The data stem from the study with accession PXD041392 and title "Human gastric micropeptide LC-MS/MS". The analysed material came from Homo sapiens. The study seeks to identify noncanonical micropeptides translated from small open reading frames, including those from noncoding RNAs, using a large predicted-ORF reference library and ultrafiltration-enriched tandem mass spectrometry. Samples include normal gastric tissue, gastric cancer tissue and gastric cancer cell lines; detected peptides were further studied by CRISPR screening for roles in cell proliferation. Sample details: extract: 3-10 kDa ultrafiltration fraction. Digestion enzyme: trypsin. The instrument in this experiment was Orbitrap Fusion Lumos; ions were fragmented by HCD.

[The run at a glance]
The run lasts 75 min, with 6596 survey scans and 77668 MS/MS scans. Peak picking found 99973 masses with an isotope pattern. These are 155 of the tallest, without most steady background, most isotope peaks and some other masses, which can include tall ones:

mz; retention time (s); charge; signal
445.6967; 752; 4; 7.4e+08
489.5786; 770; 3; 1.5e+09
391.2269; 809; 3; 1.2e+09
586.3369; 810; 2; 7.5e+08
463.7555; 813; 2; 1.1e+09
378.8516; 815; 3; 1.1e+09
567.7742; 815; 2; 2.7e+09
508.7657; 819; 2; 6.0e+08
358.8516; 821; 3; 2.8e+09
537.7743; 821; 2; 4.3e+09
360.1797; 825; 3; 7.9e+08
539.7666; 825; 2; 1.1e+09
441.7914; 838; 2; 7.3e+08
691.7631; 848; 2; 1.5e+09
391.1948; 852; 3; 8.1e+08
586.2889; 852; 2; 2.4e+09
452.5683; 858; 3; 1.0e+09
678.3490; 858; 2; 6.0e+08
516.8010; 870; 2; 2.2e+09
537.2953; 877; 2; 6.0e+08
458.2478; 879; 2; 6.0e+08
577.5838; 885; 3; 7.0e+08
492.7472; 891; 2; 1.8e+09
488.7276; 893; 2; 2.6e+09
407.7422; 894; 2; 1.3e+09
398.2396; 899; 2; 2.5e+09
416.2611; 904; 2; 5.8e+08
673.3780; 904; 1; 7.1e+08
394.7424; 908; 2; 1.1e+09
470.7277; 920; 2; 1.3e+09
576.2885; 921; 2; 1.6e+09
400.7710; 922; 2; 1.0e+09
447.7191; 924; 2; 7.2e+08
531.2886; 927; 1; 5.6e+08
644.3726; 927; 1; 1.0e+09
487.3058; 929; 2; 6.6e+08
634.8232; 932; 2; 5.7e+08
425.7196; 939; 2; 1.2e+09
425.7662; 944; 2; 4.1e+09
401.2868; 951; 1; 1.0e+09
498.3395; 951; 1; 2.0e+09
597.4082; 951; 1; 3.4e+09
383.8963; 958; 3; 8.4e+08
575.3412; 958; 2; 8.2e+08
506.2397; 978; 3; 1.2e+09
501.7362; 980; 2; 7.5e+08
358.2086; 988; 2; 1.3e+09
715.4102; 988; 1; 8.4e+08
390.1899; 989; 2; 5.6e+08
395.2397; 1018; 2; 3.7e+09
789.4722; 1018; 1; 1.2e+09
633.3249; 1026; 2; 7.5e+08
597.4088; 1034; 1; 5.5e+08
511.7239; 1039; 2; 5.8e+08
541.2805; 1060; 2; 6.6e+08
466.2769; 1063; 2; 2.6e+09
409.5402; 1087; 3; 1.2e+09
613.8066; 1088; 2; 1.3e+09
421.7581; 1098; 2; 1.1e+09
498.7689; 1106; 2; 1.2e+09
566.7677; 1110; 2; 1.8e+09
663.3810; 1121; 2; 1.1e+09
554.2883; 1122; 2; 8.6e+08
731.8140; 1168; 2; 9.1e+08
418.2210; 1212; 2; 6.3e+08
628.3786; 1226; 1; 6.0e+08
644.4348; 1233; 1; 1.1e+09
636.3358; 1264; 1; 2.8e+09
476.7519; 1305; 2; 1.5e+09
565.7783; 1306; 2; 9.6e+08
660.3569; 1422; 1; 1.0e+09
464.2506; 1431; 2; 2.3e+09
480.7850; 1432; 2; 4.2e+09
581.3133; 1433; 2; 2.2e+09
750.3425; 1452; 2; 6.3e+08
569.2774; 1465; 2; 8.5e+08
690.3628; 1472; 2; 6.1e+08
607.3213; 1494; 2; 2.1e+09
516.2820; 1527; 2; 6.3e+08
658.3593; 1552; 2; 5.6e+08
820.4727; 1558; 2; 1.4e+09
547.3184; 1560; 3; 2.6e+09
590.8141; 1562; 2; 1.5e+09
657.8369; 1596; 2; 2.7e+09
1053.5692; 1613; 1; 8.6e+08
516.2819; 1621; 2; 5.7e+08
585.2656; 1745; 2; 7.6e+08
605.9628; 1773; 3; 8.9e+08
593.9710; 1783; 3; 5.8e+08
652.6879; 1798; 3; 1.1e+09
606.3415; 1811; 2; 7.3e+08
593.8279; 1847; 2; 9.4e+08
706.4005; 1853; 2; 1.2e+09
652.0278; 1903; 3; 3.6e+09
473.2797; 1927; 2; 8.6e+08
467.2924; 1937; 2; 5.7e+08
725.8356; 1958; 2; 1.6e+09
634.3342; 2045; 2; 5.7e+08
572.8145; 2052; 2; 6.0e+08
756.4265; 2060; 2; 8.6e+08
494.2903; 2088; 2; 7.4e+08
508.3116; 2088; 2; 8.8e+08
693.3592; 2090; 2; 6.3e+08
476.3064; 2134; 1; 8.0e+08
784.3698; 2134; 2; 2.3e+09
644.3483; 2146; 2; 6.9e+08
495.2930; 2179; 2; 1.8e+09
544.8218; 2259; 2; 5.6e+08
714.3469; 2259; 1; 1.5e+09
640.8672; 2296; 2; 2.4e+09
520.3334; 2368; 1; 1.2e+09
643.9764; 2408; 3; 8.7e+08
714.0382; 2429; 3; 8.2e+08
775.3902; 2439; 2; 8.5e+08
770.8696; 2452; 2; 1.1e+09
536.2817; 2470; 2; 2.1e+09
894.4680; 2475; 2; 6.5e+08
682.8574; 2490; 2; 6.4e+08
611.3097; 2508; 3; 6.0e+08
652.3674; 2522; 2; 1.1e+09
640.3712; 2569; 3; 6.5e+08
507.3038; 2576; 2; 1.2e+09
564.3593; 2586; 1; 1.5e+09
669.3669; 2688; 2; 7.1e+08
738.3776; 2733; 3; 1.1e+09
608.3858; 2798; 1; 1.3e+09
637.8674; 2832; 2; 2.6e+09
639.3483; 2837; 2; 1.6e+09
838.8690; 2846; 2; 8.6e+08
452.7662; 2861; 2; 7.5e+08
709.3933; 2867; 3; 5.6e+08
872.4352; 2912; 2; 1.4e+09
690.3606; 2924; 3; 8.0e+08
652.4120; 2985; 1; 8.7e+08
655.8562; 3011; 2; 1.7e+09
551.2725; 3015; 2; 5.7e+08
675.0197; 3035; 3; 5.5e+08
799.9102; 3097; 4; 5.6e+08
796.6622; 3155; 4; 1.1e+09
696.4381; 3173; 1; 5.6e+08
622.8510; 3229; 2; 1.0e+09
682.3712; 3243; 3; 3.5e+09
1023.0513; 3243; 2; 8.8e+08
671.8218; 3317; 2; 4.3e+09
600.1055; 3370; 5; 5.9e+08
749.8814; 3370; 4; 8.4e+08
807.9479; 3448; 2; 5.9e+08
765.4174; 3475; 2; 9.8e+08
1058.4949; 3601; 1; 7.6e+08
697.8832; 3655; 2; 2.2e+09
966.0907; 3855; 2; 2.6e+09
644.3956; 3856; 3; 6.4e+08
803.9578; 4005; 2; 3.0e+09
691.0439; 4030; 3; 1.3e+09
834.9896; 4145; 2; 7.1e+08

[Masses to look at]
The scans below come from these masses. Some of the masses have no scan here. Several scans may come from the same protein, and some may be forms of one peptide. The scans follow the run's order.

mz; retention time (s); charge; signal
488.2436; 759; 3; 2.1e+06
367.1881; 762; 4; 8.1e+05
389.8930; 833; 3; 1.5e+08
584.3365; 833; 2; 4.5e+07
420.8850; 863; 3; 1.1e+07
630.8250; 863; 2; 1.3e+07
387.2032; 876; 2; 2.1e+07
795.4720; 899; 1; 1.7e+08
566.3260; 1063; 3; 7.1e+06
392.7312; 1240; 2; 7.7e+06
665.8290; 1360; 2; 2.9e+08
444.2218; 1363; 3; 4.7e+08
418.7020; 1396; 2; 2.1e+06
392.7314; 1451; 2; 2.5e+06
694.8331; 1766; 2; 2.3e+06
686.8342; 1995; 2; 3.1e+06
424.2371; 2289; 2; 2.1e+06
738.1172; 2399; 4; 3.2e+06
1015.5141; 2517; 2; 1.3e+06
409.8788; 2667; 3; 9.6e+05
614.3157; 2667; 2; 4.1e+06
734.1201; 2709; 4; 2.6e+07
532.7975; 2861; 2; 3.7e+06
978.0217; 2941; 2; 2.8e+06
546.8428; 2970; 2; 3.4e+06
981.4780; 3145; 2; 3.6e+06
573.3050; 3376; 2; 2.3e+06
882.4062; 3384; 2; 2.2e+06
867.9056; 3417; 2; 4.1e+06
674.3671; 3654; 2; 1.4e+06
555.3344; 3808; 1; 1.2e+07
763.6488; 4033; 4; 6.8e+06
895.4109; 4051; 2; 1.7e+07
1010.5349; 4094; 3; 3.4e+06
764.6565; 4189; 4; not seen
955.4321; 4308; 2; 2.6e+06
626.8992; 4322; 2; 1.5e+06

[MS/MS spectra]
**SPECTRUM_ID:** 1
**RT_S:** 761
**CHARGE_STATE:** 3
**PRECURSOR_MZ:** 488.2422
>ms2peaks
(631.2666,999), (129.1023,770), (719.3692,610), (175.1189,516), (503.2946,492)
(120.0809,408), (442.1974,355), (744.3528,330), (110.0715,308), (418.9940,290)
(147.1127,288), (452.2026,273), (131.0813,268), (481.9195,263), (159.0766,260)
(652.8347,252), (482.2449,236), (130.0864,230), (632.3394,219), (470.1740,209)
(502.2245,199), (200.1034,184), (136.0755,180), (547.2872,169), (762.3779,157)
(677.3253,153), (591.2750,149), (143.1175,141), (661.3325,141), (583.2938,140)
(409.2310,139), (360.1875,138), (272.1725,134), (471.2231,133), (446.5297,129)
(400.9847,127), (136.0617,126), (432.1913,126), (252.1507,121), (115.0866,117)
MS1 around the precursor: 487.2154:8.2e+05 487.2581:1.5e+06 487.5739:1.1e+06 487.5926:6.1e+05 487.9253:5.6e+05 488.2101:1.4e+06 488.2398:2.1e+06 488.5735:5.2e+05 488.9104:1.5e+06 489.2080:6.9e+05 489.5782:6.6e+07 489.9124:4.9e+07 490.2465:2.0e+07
Annotation:
y1 +K	147.1127
y4 +AER	503.2946
y4^2+	252.1507
y5 +E	632.3394
y6 +S	719.3692
y6^2+	360.1875
b4	502.2245
b5 +E	631.2666
b6 +L	744.3528
y1-H2O	129.1023
y1-NH3	130.0864
prec-H2O^3+	482.2449
Interpretation: ERSEELSEAERK (very high, 99%)

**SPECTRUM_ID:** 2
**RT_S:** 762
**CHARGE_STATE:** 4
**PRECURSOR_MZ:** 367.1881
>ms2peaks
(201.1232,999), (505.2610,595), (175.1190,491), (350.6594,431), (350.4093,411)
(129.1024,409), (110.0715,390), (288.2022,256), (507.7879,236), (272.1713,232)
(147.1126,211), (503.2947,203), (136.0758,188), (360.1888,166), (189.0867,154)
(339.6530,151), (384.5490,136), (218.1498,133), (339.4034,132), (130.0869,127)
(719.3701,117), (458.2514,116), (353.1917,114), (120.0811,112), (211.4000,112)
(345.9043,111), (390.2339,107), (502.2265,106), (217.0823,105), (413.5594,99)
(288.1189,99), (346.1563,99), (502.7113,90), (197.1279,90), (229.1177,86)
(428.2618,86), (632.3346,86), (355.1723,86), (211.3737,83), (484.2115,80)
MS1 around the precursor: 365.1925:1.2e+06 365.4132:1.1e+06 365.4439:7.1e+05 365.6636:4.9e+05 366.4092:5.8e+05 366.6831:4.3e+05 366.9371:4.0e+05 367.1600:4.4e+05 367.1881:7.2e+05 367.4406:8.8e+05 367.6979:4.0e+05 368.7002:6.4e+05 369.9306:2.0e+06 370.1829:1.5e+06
Annotation:
y1 +K	147.1126
y4 +AER	503.2947
y5 +E	632.3346
y6 +S	719.3701
y6^2+	360.1888
b4	502.2265
y1-H2O	129.1024
y1-NH3	130.0869
b3-H2O	355.1723
b4-H2O	484.2115
Interpretation: ERSEELSEAERK isolated at M+3 (high, 90%)

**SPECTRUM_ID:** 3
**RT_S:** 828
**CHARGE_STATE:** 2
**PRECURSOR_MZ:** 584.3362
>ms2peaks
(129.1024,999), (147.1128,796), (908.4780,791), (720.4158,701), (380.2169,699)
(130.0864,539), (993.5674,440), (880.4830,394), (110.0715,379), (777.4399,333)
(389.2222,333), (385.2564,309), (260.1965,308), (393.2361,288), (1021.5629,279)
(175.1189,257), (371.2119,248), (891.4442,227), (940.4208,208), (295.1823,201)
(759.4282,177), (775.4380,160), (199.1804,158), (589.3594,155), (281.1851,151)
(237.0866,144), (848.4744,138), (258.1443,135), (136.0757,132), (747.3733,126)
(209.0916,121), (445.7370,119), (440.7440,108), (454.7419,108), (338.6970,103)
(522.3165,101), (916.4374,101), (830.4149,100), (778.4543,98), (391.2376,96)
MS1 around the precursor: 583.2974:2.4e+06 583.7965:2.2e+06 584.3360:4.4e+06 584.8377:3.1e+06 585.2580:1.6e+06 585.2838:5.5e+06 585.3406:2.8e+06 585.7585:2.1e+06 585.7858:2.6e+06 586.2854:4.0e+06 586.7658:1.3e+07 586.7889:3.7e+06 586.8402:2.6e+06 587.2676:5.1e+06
Annotation:
y1 +K	147.1128
y2 +I	260.1965
y3 +M	391.2376
y7	775.4380
b3 +RVH	393.2361
b5 +PV	589.3594
b5^2+	295.1823
b6^2+ +S	338.6970
b7 +T	777.4399
b7^2+	389.2222
b8 +M	908.4780
b8^2+	454.7419
b9 +I	1021.5629
y1-H2O	129.1024
y1-NH3	130.0864
b7-H2O	759.4282
b7-H2O^2+	380.2169
b8-NH3	891.4442
b8-H2O^2+	445.7370
a8	880.4830
a9	993.5674
imm(H)	110.0715
Interpretation: RVHPVSTMIK (very high, 99%)

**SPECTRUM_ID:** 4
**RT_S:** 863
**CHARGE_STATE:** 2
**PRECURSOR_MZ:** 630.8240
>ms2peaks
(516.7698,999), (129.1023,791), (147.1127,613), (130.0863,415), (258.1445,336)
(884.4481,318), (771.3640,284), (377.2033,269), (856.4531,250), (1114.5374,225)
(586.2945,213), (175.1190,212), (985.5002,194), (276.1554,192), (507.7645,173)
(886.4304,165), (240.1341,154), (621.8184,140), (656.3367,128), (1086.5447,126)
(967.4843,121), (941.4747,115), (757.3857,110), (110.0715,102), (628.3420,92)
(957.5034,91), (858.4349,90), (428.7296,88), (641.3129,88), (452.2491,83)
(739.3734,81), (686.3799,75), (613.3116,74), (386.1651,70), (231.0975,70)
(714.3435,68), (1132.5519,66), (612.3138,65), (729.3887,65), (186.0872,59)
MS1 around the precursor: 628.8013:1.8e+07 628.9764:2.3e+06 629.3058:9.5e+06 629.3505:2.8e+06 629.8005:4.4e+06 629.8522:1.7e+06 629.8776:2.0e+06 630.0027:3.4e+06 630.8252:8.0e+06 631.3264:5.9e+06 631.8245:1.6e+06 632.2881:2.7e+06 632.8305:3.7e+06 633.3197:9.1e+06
Annotation:
y1 +K	147.1127
y2 +E	276.1554
y3 +T	377.2033
y8^2+	452.2491
y9^2+ +E	516.7698
b6	714.3435
b7 +G	771.3640
b8 +I	884.4481
b9 +T	985.5002
b10 +E	1114.5374
y1-H2O	129.1023
y1-NH3	130.0863
y2-H2O	258.1445
y9-H2O^2+	507.7645
b9-H2O	967.4843
a8	856.4531
a9	957.5034
a10	1086.5447
prec-H2O^2+	621.8184
internal-TE	231.0975
Interpretation: LDEREAGITEK (very high, 99%)

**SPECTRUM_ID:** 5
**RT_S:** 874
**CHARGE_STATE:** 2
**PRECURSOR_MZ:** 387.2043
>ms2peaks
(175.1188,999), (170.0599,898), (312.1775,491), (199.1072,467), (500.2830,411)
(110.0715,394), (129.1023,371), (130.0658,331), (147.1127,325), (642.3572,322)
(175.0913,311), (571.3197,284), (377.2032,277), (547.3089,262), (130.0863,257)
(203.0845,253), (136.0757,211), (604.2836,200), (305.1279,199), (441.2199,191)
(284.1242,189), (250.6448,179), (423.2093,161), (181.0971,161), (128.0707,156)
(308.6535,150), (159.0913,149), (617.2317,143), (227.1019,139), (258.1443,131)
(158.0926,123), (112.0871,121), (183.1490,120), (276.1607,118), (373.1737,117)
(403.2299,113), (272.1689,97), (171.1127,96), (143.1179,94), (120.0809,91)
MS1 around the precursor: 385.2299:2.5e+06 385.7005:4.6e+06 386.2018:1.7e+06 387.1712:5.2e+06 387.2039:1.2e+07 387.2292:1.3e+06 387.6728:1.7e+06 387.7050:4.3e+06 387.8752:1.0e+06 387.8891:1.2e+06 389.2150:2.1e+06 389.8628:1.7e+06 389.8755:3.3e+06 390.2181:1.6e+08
Against scan 4, this peptide measures about 487.24 Da lighter. Recurring here: that scan's y1 and y3. Shifted by that mass: scan 4's b6 to 227.1019 (b2 here), b7 to 284.1242 (b3 here).
Annotation:
y1 +K	147.1127
y3 +TE	377.2032
y5 +GI	547.3089
b2 +[+26.0157]-EA	227.1019
b3 +G	284.1242
y1-H2O	129.1023
y1-NH3	130.0863
y2-H2O	258.1443
a1	128.0707
a2	199.1072
Interpretation: [+26.0157]-EAGITEK (high, 85%)
Looks chimeric with: MAAPIDR (2+), giving y1 175.1188, b2 203.0845, y3 403.2299, y4 500.2830, y5 571.3197, y6 642.3572

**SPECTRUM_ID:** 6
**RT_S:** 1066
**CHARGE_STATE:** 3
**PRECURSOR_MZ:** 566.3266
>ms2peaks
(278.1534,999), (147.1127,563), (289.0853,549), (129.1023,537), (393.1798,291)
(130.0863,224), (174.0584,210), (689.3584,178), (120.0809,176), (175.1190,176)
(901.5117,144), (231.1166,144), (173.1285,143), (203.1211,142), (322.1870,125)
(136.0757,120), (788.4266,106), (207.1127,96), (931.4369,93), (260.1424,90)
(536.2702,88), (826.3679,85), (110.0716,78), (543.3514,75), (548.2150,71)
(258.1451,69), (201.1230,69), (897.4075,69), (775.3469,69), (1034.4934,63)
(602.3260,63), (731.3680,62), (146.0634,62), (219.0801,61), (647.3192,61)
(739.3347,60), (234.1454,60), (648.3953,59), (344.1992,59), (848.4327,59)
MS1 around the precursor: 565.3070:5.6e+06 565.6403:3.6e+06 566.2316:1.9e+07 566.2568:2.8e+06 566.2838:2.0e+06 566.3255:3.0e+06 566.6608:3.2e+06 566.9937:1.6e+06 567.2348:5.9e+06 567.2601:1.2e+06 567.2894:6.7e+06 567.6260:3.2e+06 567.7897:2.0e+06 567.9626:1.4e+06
Annotation:
y1 +K	147.1127
y2 +S	234.1454
y5 +PLV	543.3514
y12^2+	648.3953
y1-H2O	129.1023
y1-NH3	130.0863
Interpretation: NSLSPVQATQKPLVSK (high, 90%)

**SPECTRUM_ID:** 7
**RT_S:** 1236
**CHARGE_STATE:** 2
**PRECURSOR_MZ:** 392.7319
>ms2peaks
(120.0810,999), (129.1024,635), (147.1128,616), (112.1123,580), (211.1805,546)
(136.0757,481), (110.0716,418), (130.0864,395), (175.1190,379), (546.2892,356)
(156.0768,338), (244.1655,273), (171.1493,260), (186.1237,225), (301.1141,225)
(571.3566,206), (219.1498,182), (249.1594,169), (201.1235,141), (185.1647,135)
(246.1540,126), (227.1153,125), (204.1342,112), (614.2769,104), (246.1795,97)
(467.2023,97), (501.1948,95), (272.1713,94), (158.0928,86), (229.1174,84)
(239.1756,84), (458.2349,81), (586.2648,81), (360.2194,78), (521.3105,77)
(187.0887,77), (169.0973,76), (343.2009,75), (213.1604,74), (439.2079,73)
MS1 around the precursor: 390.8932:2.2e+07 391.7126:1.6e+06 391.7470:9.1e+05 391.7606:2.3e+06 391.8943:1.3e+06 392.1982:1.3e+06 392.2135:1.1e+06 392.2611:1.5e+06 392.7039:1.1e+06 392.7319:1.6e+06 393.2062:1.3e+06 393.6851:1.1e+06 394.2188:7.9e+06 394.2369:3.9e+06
Annotation:
y1 +K	147.1128
y2 +V	246.1795
y3 +N	360.2194
y5 +AD	546.2892
b2 +[+26.0157]-VI	239.1756
y1-H2O	129.1024
y1-NH3	130.0864
y3-NH3	343.2009
a2	211.1805
internal-ADN	301.1141
Interpretation: [+26.0157]-VIADNVK (high, 85%)

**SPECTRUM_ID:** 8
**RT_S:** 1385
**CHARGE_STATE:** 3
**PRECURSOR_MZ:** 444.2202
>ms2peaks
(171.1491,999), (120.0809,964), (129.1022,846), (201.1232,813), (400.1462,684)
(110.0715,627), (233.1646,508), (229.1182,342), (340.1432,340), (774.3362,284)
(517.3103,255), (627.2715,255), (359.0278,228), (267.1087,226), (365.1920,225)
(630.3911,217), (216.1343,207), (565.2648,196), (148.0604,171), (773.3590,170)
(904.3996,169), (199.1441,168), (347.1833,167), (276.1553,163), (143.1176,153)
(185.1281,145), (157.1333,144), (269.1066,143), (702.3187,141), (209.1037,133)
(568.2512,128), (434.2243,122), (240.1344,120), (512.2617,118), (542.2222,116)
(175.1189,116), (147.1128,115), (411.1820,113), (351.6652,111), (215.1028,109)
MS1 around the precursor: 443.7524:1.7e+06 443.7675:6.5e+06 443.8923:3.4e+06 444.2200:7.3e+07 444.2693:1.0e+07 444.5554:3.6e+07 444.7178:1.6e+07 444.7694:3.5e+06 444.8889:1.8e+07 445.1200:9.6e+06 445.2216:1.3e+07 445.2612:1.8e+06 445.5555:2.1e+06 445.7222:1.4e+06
Annotation:
y1 +E	148.0604
y2 +K	276.1553
y4 +AS	434.2243
y5 +M	565.2648
y6 +H	702.3187
y6^2+	351.6652
y7 +A	773.3590
y8 +M	904.3996
b2 +VV	199.1441
y4-NH3^2+	209.1037
a2	171.1491
internal-MAH	340.1432
internal-AHMA	411.1820
imm(H)	110.0715
Interpretation: VVDLMAHMASKE (very high, 99%)

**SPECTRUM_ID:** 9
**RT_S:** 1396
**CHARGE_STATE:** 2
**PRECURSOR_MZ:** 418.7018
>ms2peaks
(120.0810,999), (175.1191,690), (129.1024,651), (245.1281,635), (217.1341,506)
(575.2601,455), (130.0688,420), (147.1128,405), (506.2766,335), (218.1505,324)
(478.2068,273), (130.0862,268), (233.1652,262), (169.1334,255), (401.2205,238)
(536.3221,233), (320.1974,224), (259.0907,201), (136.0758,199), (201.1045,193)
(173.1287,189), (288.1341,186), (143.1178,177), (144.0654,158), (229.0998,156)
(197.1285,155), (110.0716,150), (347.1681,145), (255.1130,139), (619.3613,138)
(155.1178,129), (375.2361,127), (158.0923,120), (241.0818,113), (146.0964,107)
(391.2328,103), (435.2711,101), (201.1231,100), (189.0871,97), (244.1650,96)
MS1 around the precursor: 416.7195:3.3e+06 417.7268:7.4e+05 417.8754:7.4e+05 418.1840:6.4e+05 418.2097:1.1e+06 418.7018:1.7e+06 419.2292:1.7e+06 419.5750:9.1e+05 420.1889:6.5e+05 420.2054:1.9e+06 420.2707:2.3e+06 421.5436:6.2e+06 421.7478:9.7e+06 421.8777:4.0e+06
Annotation:
y1 +K	147.1128
y2 +A	218.1505
b2 +[+26.0157]-MA	229.0998
y1-H2O	129.1024
y1-NH3	130.0862
y2-NH3	201.1231
a1	130.0688
a2	201.1045
imm(F)	120.0810
Interpretation: [+26.0157]-MAQFDAK (low, 40%)

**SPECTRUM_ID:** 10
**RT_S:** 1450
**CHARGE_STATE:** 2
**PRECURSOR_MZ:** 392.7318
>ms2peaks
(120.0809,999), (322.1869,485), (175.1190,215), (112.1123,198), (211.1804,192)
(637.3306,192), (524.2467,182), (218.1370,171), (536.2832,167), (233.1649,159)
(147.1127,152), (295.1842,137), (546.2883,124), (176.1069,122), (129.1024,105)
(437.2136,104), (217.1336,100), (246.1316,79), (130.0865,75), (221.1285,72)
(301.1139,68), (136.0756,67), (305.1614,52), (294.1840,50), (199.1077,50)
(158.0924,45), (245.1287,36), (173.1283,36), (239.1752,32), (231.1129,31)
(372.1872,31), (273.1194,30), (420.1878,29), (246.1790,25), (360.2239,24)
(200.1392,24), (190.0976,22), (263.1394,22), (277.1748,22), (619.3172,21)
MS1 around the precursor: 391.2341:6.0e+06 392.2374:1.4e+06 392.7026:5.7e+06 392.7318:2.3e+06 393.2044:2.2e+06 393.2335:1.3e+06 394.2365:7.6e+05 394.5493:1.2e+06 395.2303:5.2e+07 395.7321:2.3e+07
Annotation:
y1 +K	147.1127
y2 +V	246.1790
y3 +N	360.2239
y5 +AD	546.2883
b2 +[+26.0157]-VI	239.1752
y1-H2O	129.1024
y1-NH3	130.0865
a2	211.1804
Interpretation: [+26.0157]-VIADNVK (low, 40%)

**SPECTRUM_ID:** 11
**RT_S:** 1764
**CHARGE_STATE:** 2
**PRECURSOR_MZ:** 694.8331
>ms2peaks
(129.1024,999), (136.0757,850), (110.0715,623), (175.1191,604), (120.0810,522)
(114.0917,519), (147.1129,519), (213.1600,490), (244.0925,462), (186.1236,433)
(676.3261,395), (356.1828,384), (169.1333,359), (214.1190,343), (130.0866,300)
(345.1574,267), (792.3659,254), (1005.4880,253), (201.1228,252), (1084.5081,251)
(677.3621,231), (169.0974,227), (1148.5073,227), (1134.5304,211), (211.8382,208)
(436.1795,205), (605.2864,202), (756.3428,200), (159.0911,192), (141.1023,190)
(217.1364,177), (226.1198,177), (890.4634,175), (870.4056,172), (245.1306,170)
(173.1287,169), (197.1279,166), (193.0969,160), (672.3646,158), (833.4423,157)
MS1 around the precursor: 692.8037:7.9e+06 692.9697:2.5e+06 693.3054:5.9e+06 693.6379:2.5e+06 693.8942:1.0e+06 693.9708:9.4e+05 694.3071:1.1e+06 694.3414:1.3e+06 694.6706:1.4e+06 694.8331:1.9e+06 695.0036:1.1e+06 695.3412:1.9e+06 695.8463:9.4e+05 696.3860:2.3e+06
Annotation:
y1 +K	147.1129
b2 +QP	226.1198
y1-H2O	129.1024
y1-NH3	130.0866
Interpretation: QPPTRNSSNMEK (very low, 25%) or [+42.0106]-VVDLM[+15.9949]AHMASKE (very low, 10%)
More than one sequence is compatible with the scan.

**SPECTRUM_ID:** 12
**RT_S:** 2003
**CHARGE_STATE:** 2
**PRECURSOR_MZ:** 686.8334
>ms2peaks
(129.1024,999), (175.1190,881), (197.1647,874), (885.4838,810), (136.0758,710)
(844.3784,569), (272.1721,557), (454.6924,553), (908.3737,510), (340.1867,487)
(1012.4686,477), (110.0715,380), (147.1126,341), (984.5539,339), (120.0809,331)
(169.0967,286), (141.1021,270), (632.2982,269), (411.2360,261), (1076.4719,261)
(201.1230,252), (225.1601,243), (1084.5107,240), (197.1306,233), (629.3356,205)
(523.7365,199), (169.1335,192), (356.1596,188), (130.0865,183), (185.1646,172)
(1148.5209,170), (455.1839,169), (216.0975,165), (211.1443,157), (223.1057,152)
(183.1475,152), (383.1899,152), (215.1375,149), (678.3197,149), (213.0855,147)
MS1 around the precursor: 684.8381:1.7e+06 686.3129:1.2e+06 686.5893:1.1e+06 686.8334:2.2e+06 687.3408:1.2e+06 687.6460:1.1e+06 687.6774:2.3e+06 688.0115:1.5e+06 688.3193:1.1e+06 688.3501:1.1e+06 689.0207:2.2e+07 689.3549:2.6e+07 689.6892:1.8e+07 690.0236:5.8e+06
Annotation: none
Interpretation: no reliable match

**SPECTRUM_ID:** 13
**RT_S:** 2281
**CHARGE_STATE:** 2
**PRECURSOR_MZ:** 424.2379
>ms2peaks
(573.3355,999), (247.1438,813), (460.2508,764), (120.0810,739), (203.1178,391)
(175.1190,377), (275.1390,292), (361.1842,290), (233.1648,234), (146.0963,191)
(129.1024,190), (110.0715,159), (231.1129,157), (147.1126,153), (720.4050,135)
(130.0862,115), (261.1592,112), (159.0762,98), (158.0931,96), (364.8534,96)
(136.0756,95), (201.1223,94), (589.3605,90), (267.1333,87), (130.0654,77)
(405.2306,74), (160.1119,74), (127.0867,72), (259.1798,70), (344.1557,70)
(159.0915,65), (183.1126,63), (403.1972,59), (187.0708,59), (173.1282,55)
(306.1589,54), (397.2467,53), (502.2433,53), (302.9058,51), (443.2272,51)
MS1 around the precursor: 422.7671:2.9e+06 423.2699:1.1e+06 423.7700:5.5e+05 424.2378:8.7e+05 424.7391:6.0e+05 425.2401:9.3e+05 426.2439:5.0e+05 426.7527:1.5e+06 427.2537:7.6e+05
Annotation:
y1 +R	175.1190
y3 +GE	361.1842
y4 +V	460.2508
y5 +L	573.3355
y6 +F	720.4050
b2 +[+26.0157]-TF	275.1390
y1-NH3	158.0931
y3-NH3	344.1557
y4-NH3	443.2272
a2	247.1438
internal-GE-CO	159.0762
internal-GE	187.0708
internal-FL-CO	233.1648
internal-FL	261.1592
imm(F)	120.0810
Interpretation: [+26.0157]-TFLVGER (high, 85%)

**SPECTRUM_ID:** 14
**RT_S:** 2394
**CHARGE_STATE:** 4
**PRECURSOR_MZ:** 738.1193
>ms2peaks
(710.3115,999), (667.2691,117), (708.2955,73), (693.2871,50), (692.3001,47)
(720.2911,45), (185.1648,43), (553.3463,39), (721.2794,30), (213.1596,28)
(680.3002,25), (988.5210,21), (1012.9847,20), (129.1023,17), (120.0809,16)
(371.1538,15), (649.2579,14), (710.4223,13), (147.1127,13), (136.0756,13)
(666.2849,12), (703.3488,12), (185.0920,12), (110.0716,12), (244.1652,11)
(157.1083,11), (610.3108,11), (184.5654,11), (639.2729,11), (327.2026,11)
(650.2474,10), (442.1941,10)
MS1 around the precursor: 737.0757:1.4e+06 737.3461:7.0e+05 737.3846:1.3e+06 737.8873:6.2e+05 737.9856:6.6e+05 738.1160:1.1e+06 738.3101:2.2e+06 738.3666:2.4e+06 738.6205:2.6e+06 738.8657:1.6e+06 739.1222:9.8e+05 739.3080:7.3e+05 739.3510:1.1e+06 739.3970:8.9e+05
Annotation:
y1 +K	147.1127
y17^2+	1012.9847
b2 +VI	213.1596
y1-H2O	129.1023
a2	185.1648
imm(H)	110.0716
imm(F)	120.0809
imm(Y)	136.0756
Interpretation: VIISAPSADAPMFVM[+15.9949]GVNHEKYDNSLK (very low, 30%) or VIISAPSADAPM[+15.9949]FVMGVNHEKYDNSLK (very low, 25%)
Positional isomers that this scan does not fully resolve.

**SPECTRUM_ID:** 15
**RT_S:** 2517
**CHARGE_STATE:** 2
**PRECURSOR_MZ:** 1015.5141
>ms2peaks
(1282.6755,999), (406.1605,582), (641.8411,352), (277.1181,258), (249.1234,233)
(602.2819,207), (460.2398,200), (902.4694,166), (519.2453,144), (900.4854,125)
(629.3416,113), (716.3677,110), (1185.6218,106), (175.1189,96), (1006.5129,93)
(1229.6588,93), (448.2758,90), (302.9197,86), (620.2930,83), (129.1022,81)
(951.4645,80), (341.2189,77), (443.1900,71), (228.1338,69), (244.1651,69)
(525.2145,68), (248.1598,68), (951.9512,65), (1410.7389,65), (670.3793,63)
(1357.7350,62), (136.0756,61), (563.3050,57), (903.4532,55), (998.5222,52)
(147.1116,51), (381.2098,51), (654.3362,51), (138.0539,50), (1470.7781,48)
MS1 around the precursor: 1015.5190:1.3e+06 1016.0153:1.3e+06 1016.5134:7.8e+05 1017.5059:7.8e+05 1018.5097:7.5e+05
Annotation:
y1 +R	175.1189
y7	900.4854
y10 +SQ[+0.9840]L	1229.6588
y12 +LQ	1470.7781
y9-NH3^2+	563.3050
prec-H2O^2+	1006.5129
Interpretation: QQMTALQSQ[+0.9840]LQQVQLER (very low, 20%) or VSYNVGPGFTGNFSTQKVK (very low, 20%)
More than one sequence is compatible with the scan.

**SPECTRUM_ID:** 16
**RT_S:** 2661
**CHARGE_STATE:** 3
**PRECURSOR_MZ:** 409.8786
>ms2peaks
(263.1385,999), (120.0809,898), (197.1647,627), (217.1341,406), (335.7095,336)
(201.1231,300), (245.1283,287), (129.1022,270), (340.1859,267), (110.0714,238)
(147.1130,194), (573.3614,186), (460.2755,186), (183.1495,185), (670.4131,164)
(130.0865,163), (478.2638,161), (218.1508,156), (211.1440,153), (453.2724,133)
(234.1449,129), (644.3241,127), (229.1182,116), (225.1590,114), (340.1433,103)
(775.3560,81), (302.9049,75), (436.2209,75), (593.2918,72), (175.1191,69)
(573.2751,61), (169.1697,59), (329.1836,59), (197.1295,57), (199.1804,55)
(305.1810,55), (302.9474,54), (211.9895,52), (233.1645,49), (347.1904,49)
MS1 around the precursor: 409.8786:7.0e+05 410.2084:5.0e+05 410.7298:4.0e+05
Annotation:
y1 +K	147.1130
y2 +S	234.1449
y3 +A	305.1810
y4 +M	436.2209
y5 +H	573.2751
y6 +A	644.3241
y7 +M	775.3560
b2 +[+26.0157]-VV	225.1590
b3 +D	340.1859
b4 +L	453.2724
y1-H2O	129.1022
y1-NH3	130.0865
a2	197.1647
internal-MAH	340.1433
imm(H)	110.0714
Interpretation: [+26.0157]-VVDLMAHMASK (high, 90%)

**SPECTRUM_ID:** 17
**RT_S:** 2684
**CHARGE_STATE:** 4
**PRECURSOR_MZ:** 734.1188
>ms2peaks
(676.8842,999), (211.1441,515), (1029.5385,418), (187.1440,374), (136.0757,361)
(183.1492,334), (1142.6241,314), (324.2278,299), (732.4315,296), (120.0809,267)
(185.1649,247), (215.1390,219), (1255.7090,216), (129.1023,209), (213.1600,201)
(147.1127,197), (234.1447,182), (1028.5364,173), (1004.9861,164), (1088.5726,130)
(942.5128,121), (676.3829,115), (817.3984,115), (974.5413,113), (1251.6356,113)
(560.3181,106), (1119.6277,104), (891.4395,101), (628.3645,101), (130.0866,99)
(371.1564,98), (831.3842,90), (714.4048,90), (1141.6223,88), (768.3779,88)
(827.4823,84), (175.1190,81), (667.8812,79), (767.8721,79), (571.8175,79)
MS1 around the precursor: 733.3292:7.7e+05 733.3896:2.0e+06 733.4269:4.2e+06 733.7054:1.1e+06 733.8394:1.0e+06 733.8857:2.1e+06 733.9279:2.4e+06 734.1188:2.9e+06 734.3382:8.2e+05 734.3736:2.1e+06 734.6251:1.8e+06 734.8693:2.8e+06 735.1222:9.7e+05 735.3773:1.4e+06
Annotation:
y1 +K	147.1127
y13^2+	767.8721
y14^2+ +V	817.3984
y17^2+ +PMF	1004.9861
b2 +VI	213.1600
y1-H2O	129.1023
y1-NH3	130.0866
a2	185.1649
internal-PSAD	371.1564
imm(F)	120.0809
imm(Y)	136.0757
y13^2+ M+1	768.3779
Interpretation: VIISAPSADAPMFVMGVNHEKYDNSLK (low, 60%)

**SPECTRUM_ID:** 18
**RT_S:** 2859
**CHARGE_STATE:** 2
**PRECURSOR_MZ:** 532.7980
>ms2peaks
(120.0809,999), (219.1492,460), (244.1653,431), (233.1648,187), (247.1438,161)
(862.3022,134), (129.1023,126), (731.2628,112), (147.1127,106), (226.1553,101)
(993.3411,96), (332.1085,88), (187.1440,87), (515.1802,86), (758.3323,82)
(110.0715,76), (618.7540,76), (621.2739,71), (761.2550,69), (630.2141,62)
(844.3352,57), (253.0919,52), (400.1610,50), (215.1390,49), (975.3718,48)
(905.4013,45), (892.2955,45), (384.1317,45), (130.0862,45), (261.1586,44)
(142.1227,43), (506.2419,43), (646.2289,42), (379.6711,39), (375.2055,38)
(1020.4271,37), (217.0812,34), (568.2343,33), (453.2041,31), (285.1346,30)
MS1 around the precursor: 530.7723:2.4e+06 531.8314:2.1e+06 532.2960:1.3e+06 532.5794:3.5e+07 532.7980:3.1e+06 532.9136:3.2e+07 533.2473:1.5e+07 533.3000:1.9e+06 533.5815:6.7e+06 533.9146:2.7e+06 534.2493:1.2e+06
Annotation:
imm(F)	120.0809
Interpretation: SFPNLAFIR (low, 60%) or VFQFLWPK (very low, 10%)
More than one sequence is compatible with the scan.
Looks chimeric with: VFITDDFHDMMPK (3+), giving y1 147.1127, y2 244.1653, b2 247.1438, y3 375.2055, y5 621.2739, y6 758.3323, y7 905.4013, y8 1020.4271

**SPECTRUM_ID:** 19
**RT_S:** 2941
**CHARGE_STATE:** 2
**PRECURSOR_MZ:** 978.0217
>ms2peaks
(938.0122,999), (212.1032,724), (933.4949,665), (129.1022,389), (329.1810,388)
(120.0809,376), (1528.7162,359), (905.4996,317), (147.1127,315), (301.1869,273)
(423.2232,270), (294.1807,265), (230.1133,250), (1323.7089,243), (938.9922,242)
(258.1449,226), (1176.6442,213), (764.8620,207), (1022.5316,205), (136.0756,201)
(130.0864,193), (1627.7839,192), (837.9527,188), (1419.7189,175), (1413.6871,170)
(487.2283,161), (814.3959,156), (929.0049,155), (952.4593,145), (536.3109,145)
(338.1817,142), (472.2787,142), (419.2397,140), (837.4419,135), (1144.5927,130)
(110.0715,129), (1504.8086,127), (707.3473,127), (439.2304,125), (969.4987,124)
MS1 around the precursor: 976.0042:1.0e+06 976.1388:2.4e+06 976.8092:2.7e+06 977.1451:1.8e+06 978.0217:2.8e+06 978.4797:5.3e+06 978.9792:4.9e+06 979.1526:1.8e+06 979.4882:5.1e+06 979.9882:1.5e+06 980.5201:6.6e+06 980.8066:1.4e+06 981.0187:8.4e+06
Annotation:
y1 +K	147.1127
y3 +FE	423.2232
y4 +L	536.3109
y8	1022.5316
b3 +YVR	419.2397
b9	933.4949
b11 +PN	1144.5927
b13 +FQ	1419.7189
y1-H2O	129.1022
y1-NH3	130.0864
y2-H2O	258.1449
a9	905.4996
prec-NH3^2+	969.4987
internal-PGG	212.1032
internal-PNFQ	487.2283
imm(F)	120.0809
imm(Y)	136.0756
Interpretation: YVRPGGGFVPNFQLFEK (high, 90%)

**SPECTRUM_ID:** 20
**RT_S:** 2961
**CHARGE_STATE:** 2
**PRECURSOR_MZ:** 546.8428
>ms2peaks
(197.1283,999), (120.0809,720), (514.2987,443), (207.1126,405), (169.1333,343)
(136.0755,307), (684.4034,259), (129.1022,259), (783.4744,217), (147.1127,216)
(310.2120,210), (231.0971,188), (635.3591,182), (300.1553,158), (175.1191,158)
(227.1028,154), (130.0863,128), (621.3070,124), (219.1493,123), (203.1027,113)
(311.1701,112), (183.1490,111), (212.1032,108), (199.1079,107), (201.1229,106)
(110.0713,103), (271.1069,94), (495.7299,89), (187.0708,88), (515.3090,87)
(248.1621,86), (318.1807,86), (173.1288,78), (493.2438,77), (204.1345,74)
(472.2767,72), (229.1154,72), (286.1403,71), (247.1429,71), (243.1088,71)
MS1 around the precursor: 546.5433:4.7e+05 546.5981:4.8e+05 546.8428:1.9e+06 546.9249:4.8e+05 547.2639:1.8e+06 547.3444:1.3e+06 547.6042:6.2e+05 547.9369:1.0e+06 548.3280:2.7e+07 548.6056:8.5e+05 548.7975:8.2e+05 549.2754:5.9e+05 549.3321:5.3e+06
Annotation:
y1 +K	147.1127
y2 +G	204.1345
y5 +PNV	514.2987
y7 +GL	684.4034
y8 +V	783.4744
b2 +[+26.0157]-IG	197.1283
b3 +I	310.2120
y1-H2O	129.1022
y1-NH3	130.0863
a2	169.1333
internal-PNV	311.1701
Interpretation: [+26.0157]-IGIVGLPNVGK (high, 85%)

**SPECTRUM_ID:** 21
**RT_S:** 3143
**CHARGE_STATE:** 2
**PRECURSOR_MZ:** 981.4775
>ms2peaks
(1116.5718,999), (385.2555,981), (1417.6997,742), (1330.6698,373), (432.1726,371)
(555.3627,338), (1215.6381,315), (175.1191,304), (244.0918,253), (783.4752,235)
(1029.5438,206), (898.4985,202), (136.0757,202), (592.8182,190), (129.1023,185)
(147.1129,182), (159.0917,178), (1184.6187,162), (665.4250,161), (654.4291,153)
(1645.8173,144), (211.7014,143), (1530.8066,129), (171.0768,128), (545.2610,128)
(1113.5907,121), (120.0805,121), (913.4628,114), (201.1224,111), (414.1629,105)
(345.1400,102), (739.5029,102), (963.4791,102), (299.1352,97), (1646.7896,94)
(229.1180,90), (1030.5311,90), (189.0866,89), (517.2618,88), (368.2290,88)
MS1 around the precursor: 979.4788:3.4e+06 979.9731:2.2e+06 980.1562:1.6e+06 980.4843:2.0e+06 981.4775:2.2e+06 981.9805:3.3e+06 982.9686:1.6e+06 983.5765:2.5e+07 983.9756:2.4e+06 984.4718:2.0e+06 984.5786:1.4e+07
Annotation:
y1 +R	175.1191
y3 +PL	385.2555
y5 +GI	555.3627
y6 +V	654.4291
y7 +E	783.4752
y8 +D	898.4985
y9 +M	1029.5438
y10 +S	1116.5718
y11 +V	1215.6381
y12 +D	1330.6698
y13 +S	1417.6997
y15 +DL	1645.8173
b2 +ST	189.0866
b4 +QD	432.1726
b5 +L	545.2610
y3-NH3	368.2290
b2-H2O	171.0768
b3-H2O	299.1352
b4-H2O	414.1629
a5	517.2618
internal-LS	201.1224
internal-DL	229.1180
internal-QD	244.0918
internal-TQD	345.1400
Interpretation: STQDLSDVSMDEVGIPLR (very high, 99%)

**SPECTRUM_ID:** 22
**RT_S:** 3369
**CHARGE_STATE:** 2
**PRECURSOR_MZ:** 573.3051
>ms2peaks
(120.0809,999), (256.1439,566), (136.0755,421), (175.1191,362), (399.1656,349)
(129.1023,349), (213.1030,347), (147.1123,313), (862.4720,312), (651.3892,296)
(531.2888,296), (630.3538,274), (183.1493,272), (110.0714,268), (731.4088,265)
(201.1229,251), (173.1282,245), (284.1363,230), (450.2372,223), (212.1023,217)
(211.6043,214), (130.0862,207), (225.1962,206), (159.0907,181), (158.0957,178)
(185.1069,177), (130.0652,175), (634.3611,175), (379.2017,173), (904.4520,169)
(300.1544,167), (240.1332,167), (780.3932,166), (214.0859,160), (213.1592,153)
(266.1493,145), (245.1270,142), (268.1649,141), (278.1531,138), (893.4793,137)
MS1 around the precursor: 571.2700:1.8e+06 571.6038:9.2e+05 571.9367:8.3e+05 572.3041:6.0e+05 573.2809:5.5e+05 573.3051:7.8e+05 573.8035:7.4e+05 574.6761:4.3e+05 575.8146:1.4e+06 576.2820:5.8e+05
Annotation:
y1 +K	147.1123
y2 +M	278.1531
y3 +T	379.2017
y4 +A	450.2372
y6 +AI	634.3611
y8 +DI	862.4720
b2 +[+26.0157]-AW	284.1363
b3 +D	399.1656
y1-H2O	129.1023
y1-NH3	130.0862
a2	256.1439
internal-DIA	300.1544
imm(W)	159.0907
Interpretation: [+26.0157]-AWDIAIATMK (high, 85%)

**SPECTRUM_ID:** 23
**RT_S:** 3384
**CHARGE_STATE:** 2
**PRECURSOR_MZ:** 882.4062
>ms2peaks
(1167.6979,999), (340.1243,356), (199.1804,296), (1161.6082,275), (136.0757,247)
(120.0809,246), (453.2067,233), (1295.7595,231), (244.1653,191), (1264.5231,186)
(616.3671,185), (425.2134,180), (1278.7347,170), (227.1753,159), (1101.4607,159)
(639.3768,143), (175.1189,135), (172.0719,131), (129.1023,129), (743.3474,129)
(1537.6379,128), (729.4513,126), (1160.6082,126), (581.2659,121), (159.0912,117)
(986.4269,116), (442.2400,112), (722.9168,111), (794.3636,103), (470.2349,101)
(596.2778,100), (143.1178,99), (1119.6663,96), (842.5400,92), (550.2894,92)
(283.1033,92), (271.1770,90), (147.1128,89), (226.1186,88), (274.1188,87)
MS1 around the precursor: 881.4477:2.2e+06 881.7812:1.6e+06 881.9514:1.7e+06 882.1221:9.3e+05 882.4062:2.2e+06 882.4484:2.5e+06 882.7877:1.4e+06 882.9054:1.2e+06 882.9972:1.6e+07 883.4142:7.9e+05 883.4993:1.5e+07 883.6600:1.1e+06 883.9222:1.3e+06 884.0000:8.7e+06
Annotation:
y1 +R	175.1189
y5	596.2778
y6 +F	743.3474
y8 +NE	986.4269
y9 +D	1101.4607
y10 +Y	1264.5231
y12 +SW	1537.6379
b2 +LI	227.1753
a2	199.1804
imm(F)	120.0809
imm(Y)	136.0757
imm(W)	159.0912
Interpretation: LISWYDNEFGYSNR (very high, 99%)
Looks chimeric with: GNAGGIQPDLLISLTAPK (2+), giving y1 147.1128, b2 172.0719, y2 244.1653, b6 470.2349, y6 616.3671, y7 729.4513, y8 842.5400, y11 1167.6979, y12 1295.7595

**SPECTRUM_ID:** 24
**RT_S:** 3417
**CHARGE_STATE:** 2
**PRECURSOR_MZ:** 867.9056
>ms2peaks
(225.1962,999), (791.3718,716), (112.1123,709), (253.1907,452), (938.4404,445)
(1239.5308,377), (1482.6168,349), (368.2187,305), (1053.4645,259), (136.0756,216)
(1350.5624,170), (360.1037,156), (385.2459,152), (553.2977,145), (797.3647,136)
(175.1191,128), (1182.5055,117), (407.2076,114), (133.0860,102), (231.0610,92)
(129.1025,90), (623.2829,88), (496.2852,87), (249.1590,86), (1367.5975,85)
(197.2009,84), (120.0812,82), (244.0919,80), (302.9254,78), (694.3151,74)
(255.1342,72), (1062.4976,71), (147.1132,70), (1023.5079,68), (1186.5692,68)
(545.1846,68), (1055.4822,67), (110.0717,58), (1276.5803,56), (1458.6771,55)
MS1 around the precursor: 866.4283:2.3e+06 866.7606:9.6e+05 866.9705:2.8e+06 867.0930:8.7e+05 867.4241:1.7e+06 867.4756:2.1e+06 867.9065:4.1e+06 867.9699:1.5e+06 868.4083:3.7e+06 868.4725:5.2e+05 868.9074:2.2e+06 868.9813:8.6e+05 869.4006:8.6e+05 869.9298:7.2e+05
Annotation:
y1 +R	175.1191
y3 +MT	407.2076
y5 +SE	623.2829
y6 +A	694.3151
y7 +P	791.3718
y8 +F	938.4404
y9 +D	1053.4645
y10 +E	1182.5055
y11 +G	1239.5308
y12 +Q	1367.5975
y13 +D	1482.6168
b2 +[+26.0157]-IL	253.1907
b3 +D	368.2187
b5 +QG	553.2977
b7 +ED	797.3647
y12-NH3	1350.5624
a1	112.1123
a2	225.1962
internal-DQ	244.0919
imm(F)	120.0812
Interpretation: [+26.0157]-ILDQGEDFPASEMTR (high, 85%)

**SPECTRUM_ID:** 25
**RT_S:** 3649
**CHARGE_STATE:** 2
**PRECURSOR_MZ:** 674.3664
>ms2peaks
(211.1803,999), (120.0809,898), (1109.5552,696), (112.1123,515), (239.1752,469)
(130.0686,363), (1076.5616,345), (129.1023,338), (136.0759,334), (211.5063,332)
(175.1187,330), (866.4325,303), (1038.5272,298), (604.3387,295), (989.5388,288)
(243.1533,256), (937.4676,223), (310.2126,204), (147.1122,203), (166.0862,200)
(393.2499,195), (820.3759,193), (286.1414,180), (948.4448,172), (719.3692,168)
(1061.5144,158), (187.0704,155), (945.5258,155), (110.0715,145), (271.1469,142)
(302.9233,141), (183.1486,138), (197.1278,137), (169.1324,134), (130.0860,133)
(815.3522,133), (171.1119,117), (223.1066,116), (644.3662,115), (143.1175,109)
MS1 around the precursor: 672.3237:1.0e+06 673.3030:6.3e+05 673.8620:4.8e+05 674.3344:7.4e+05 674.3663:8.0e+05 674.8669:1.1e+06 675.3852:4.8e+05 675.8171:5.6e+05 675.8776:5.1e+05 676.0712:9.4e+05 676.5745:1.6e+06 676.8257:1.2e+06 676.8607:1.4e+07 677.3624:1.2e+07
Annotation:
y1 +R	175.1187
y6	604.3387
y7 +D	719.3692
y8 +F	866.4325
y9 +A	937.4676
y10 +T	1038.5272
y11 +A	1109.5552
b2 +[+26.0157]-VL	239.1752
b3 +A	310.2126
b4-H2O	393.2499
a2	211.1803
internal-LG-CO	143.1175
internal-LG	171.1119
imm(F)	120.0809
Interpretation: [+26.0157]-VLATAFDTTLGGR (moderate, 75%)

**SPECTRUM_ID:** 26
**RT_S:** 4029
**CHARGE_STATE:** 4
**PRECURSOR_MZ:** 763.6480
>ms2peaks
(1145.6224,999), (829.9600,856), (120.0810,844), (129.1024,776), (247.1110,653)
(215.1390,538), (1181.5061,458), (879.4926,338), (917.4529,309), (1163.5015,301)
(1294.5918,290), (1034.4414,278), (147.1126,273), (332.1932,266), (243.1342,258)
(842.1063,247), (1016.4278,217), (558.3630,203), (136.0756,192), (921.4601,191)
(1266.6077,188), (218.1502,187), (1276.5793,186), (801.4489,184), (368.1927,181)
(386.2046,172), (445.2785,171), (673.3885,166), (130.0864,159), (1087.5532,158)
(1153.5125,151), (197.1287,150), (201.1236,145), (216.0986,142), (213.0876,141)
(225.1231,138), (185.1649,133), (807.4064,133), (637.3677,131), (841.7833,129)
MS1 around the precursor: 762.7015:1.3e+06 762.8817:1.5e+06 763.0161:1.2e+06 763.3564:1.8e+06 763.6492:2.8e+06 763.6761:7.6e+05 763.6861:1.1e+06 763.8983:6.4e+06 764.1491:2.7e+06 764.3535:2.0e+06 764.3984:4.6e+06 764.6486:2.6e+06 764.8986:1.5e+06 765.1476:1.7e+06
Annotation:
y1 +K	147.1126
y2 +A	218.1502
y3 +N	332.1932
y4 +I	445.2785
y5 +I	558.3630
y6 +D	673.3885
y10	1145.6224
y11^2+ +K	637.3677
y15^2+	801.4489
y16^2+ +G	829.9600
y17^2+ +V	879.4926
y24^3+	841.7833
b2 +EL	243.1342
b10	1034.4414
b11 +F	1181.5061
b12 +L	1294.5918
y1-H2O	129.1024
y1-NH3	130.0864
y2-NH3	201.1236
b2-H2O	225.1231
b10-H2O	1016.4278
b11-H2O	1163.5015
b12-H2O	1276.5793
a2	215.1390
a11	1153.5125
internal-SQ	216.0986
imm(F)	120.0810
Interpretation: ELASQPDVDGFLVGGASLKPEFVDIINAK with a sodium ion in place of a proton (+21.982 Da) (unlocalised) (high, 90%)

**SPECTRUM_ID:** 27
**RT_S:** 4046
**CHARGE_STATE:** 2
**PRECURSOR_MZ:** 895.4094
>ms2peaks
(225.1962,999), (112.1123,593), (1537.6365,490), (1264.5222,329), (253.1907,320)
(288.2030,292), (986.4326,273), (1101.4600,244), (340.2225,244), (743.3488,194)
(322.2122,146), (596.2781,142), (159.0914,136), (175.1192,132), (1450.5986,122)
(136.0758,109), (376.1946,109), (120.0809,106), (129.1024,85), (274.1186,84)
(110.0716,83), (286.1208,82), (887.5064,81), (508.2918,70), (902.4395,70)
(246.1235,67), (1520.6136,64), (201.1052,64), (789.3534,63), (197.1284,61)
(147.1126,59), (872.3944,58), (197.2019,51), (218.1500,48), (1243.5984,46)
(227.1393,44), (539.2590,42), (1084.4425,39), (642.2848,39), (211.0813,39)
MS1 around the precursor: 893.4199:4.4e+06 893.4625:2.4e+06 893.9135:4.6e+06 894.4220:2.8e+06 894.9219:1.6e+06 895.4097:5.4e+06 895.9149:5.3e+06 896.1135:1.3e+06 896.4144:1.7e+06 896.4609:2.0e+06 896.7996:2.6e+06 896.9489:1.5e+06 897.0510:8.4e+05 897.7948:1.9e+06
Compared with scan 23, this peptide measures about 26.01 Da heavier. The peaks in common include scan 23's y1, y5, y6, y8, y9, y10 and y12.
Annotation:
y1 +R	175.1192
y3 +SN	376.1946
y4 +Y	539.2590
y5 +G	596.2781
y6 +F	743.3488
y7 +E	872.3944
y8 +N	986.4326
y9 +D	1101.4600
y10 +Y	1264.5222
y11 +W	1450.5986
y12 +S	1537.6365
b2 +[+26.0157]-LI	253.1907
b3 +S	340.2225
y9-NH3	1084.4425
y12-NH3	1520.6136
b3-H2O	322.2122
b4-H2O	508.2918
a1	112.1123
a2	225.1962
internal-SW-CO	246.1235
internal-SW	274.1186
imm(F)	120.0809
imm(Y)	136.0758
imm(W)	159.0914
Interpretation: [+26.0157]-LISWYDNEFGYSNR (moderate, 80%)

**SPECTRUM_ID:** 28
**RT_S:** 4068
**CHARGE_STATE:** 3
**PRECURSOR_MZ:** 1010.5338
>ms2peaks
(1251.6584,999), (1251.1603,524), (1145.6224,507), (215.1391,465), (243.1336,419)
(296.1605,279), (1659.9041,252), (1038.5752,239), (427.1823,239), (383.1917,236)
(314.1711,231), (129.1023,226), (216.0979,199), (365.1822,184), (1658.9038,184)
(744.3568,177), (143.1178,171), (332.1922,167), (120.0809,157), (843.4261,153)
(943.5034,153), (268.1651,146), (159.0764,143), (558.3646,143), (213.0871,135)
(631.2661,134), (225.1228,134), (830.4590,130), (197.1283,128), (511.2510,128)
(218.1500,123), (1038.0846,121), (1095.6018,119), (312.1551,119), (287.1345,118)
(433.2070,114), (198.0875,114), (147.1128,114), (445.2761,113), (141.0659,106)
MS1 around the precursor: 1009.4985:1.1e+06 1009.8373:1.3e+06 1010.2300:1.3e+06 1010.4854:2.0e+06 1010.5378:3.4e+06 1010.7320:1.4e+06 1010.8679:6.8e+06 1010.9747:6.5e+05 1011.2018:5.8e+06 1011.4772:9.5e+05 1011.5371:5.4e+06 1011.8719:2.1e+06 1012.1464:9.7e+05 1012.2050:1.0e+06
Against scan 26, this peptide measures about 21.98 Da lighter. Shared peaks include scan 26's b2, y1, y2, y3, y4, y5 and y10.
Annotation:
y1 +K	147.1128
y2 +A	218.1500
y3 +N	332.1922
y4 +I	445.2761
y5 +I	558.3646
y10	1145.6224
y16	1658.9038
y20^2+	1038.0846
y21^2+ +D	1095.6018
y24^2+ +PDV	1251.1603
b2 +EL	243.1336
b3 +A	314.1711
y1-H2O	129.1023
b2-H2O	225.1228
b3-H2O	296.1605
b4-H2O	383.1917
b5-H2O	511.2510
a2	215.1391
internal-AS-H2O	141.0659
internal-AS	159.0764
internal-SQ-H2O	198.0875
internal-PD	213.0871
internal-SQ	216.0979
internal-ASQ	287.1345
internal-PDV	312.1551
internal-PDVD	427.1823
internal-DGFL	433.2070
imm(F)	120.0809
y24^2+ M+1	1251.6584
y16 M+1	1659.9041
Interpretation: ELASQPDVDGFLVGGASLKPEFVDIINAK (high, 90%)

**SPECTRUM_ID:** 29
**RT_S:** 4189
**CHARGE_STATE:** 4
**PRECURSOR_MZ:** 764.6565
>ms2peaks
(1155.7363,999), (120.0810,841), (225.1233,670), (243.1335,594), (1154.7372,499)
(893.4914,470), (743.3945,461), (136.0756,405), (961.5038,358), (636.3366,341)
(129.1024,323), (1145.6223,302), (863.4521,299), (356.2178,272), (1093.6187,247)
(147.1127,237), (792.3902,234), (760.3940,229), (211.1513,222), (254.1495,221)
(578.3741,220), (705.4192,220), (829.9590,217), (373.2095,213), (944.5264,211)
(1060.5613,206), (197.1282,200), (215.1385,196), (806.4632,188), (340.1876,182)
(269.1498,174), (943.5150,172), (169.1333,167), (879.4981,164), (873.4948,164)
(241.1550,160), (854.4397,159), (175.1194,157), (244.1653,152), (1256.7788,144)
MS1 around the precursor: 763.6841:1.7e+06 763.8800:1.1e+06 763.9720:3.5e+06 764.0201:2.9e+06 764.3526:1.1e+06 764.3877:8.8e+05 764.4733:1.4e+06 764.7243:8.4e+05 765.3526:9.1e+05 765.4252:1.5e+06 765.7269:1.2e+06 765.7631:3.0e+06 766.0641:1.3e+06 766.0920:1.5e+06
Annotation: none
Interpretation: unassigned

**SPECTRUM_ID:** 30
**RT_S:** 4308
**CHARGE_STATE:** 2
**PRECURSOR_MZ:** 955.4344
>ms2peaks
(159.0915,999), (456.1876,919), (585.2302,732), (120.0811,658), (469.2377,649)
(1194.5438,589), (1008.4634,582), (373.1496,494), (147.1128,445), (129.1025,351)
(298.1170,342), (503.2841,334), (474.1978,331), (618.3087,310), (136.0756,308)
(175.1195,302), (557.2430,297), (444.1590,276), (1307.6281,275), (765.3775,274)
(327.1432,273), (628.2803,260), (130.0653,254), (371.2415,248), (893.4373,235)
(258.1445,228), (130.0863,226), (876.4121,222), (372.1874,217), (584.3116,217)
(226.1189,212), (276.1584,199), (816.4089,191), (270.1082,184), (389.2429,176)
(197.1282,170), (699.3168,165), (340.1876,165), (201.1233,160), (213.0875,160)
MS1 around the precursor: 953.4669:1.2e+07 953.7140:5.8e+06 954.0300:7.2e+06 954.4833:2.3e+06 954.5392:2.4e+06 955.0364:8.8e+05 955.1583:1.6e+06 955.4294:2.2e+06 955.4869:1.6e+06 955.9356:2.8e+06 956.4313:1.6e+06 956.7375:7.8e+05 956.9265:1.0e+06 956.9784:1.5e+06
Annotation:
y1 +K	147.1128
y2 +E	276.1584
y3 +L	389.2429
y4 +N	503.2841
y5 +D	618.3087
y6 +F	765.3775
y7 +Q	893.4373
y8 +D	1008.4634
y9 +W	1194.5438
y10 +L	1307.6281
b3 +[+42.0106]-SWG	373.1496
b4 +T	474.1978
y1-H2O	129.1025
y1-NH3	130.0863
y2-H2O	258.1445
y7-NH3	876.4121
b2-H2O	298.1170
b4-H2O	456.1876
b5-H2O	585.2302
imm(F)	120.0811
imm(W)	159.0915
Interpretation: [+42.0106]-SWGTELWDQFDNLEK (very high, 99%)

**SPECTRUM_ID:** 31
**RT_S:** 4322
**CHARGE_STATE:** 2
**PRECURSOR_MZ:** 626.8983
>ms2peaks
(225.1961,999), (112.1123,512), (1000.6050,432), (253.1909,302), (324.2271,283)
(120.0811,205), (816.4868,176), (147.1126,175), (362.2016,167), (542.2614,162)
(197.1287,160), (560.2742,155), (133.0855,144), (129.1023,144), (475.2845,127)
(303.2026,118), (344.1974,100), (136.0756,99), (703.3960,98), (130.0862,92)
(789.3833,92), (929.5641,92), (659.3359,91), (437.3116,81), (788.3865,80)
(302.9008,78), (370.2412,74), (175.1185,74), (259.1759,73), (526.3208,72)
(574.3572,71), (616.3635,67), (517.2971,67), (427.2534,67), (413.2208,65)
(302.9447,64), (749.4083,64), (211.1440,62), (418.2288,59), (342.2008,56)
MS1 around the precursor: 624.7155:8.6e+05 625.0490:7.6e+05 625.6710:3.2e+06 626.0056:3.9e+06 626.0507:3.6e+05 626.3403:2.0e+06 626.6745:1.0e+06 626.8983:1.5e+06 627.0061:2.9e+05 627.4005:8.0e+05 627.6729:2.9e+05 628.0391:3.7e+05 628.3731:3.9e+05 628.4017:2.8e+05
Annotation:
y1 +K	147.1126
y3 +SQ	362.2016
y4 +L	475.2845
y5 +V	574.3572
y6 +E	703.3960
y7 +L	816.4868
y8 +L	929.5641
y9 +A	1000.6050
b2 +[+26.0157]-LI	253.1909
b3 +A	324.2271
b4 +L	437.3116
y1-H2O	129.1023
y1-NH3	130.0862
y3-H2O	344.1974
a1	112.1123
a2	225.1961
internal-LEV	342.2008
internal-ALLE	427.2534
Interpretation: [+26.0157]-LIALLEVLSQK (moderate, 80%)

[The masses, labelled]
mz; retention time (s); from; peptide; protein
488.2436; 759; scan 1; ERSEELSEAERK; CYGB
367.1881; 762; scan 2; ERSEELSEAERK isolated at M+3; CYGB
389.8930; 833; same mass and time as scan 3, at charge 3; RVHPVSTMIK; LDHA
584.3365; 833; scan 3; RVHPVSTMIK; LDHA
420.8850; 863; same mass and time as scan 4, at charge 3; LDEREAGITEK; TPI1
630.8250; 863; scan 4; LDEREAGITEK; TPI1
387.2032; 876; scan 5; [+26.0157]-EAGITEK; TPI1
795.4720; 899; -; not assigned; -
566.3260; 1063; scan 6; NSLSPVQATQKPLVSK; LAD1
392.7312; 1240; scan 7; [+26.0157]-VIADNVK; TPI1
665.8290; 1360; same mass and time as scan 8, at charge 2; VVDLMAHMASKE; GAPDH
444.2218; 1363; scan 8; VVDLMAHMASKE; GAPDH
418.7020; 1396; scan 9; [+26.0157]-MAQFDAK (only a guess); EEF1G, if the peptide is right
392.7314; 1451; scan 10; [+26.0157]-VIADNVK (only a guess); TPI1, if the peptide is right
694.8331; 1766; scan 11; QPPTRNSSNMEK (only a guess); -
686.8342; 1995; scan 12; not assigned; -
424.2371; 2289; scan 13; [+26.0157]-TFLVGER; EEF1G
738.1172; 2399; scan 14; VIISAPSADAPMFVM[+15.9949]GVNHEKYDNSLK (only a guess); GAPDH, if the peptide is right
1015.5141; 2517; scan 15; QQMTALQSQ[+0.9840]LQQVQLER (only a guess); GOLGA3, if the peptide is right
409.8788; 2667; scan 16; [+26.0157]-VVDLMAHMASK; GAPDH
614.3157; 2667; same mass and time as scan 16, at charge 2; [+26.0157]-VVDLMAHMASK; GAPDH
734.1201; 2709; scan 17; VIISAPSADAPMFVMGVNHEKYDNSLK (uncertain); GAPDH, if the peptide is right
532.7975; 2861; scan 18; SFPNLAFIR (uncertain); PRELP, if the peptide is right
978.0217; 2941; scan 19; YVRPGGGFVPNFQLFEK; GPX3
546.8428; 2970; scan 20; [+26.0157]-IGIVGLPNVGK; OLA1
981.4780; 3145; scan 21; STQDLSDVSMDEVGIPLR; SORBS1
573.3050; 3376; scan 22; [+26.0157]-AWDIAIATMK; FKBP4
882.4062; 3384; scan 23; LISWYDNEFGYSNR; GAPDH
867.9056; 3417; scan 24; [+26.0157]-ILDQGEDFPASEMTR; ERP29
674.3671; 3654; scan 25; [+26.0157]-VLATAFDTTLGGR (uncertain); HSPA4, if the peptide is right
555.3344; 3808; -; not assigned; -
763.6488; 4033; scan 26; ELASQPDVDGFLVGGASLKPEFVDIINAK plus a sodium ion in place of a proton (+21.982 Da), site not determined; TPI1
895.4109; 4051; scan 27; [+26.0157]-LISWYDNEFGYSNR (uncertain); GAPDH, if the peptide is right
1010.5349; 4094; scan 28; ELASQPDVDGFLVGGASLKPEFVDIINAK; TPI1
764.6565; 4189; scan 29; not assigned; -
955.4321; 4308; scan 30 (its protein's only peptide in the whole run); [+42.0106]-SWGTELWDQFDNLEK; FNBP1 (rests on one peptide)
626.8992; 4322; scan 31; [+26.0157]-LIALLEVLSQK (uncertain); FLNA (or a close relative), if the peptide is right

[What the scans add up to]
- Scans 4, 5, 7, 26 and 28: 4 peptides of Triosephosphate isomerase (TPI1, P60174). These scans cover residues 132-142, 150-156 and 220-248 of its 249 residues. Scan 10 may belong here too.
- Scans 8, 16 and 23: 3 peptides of Glyceraldehyde-3-phosphate dehydrogenase (GAPDH, P04406). These scans cover residues 310-335 of its 335 residues. Scans 14, 17 and 27 may belong here too.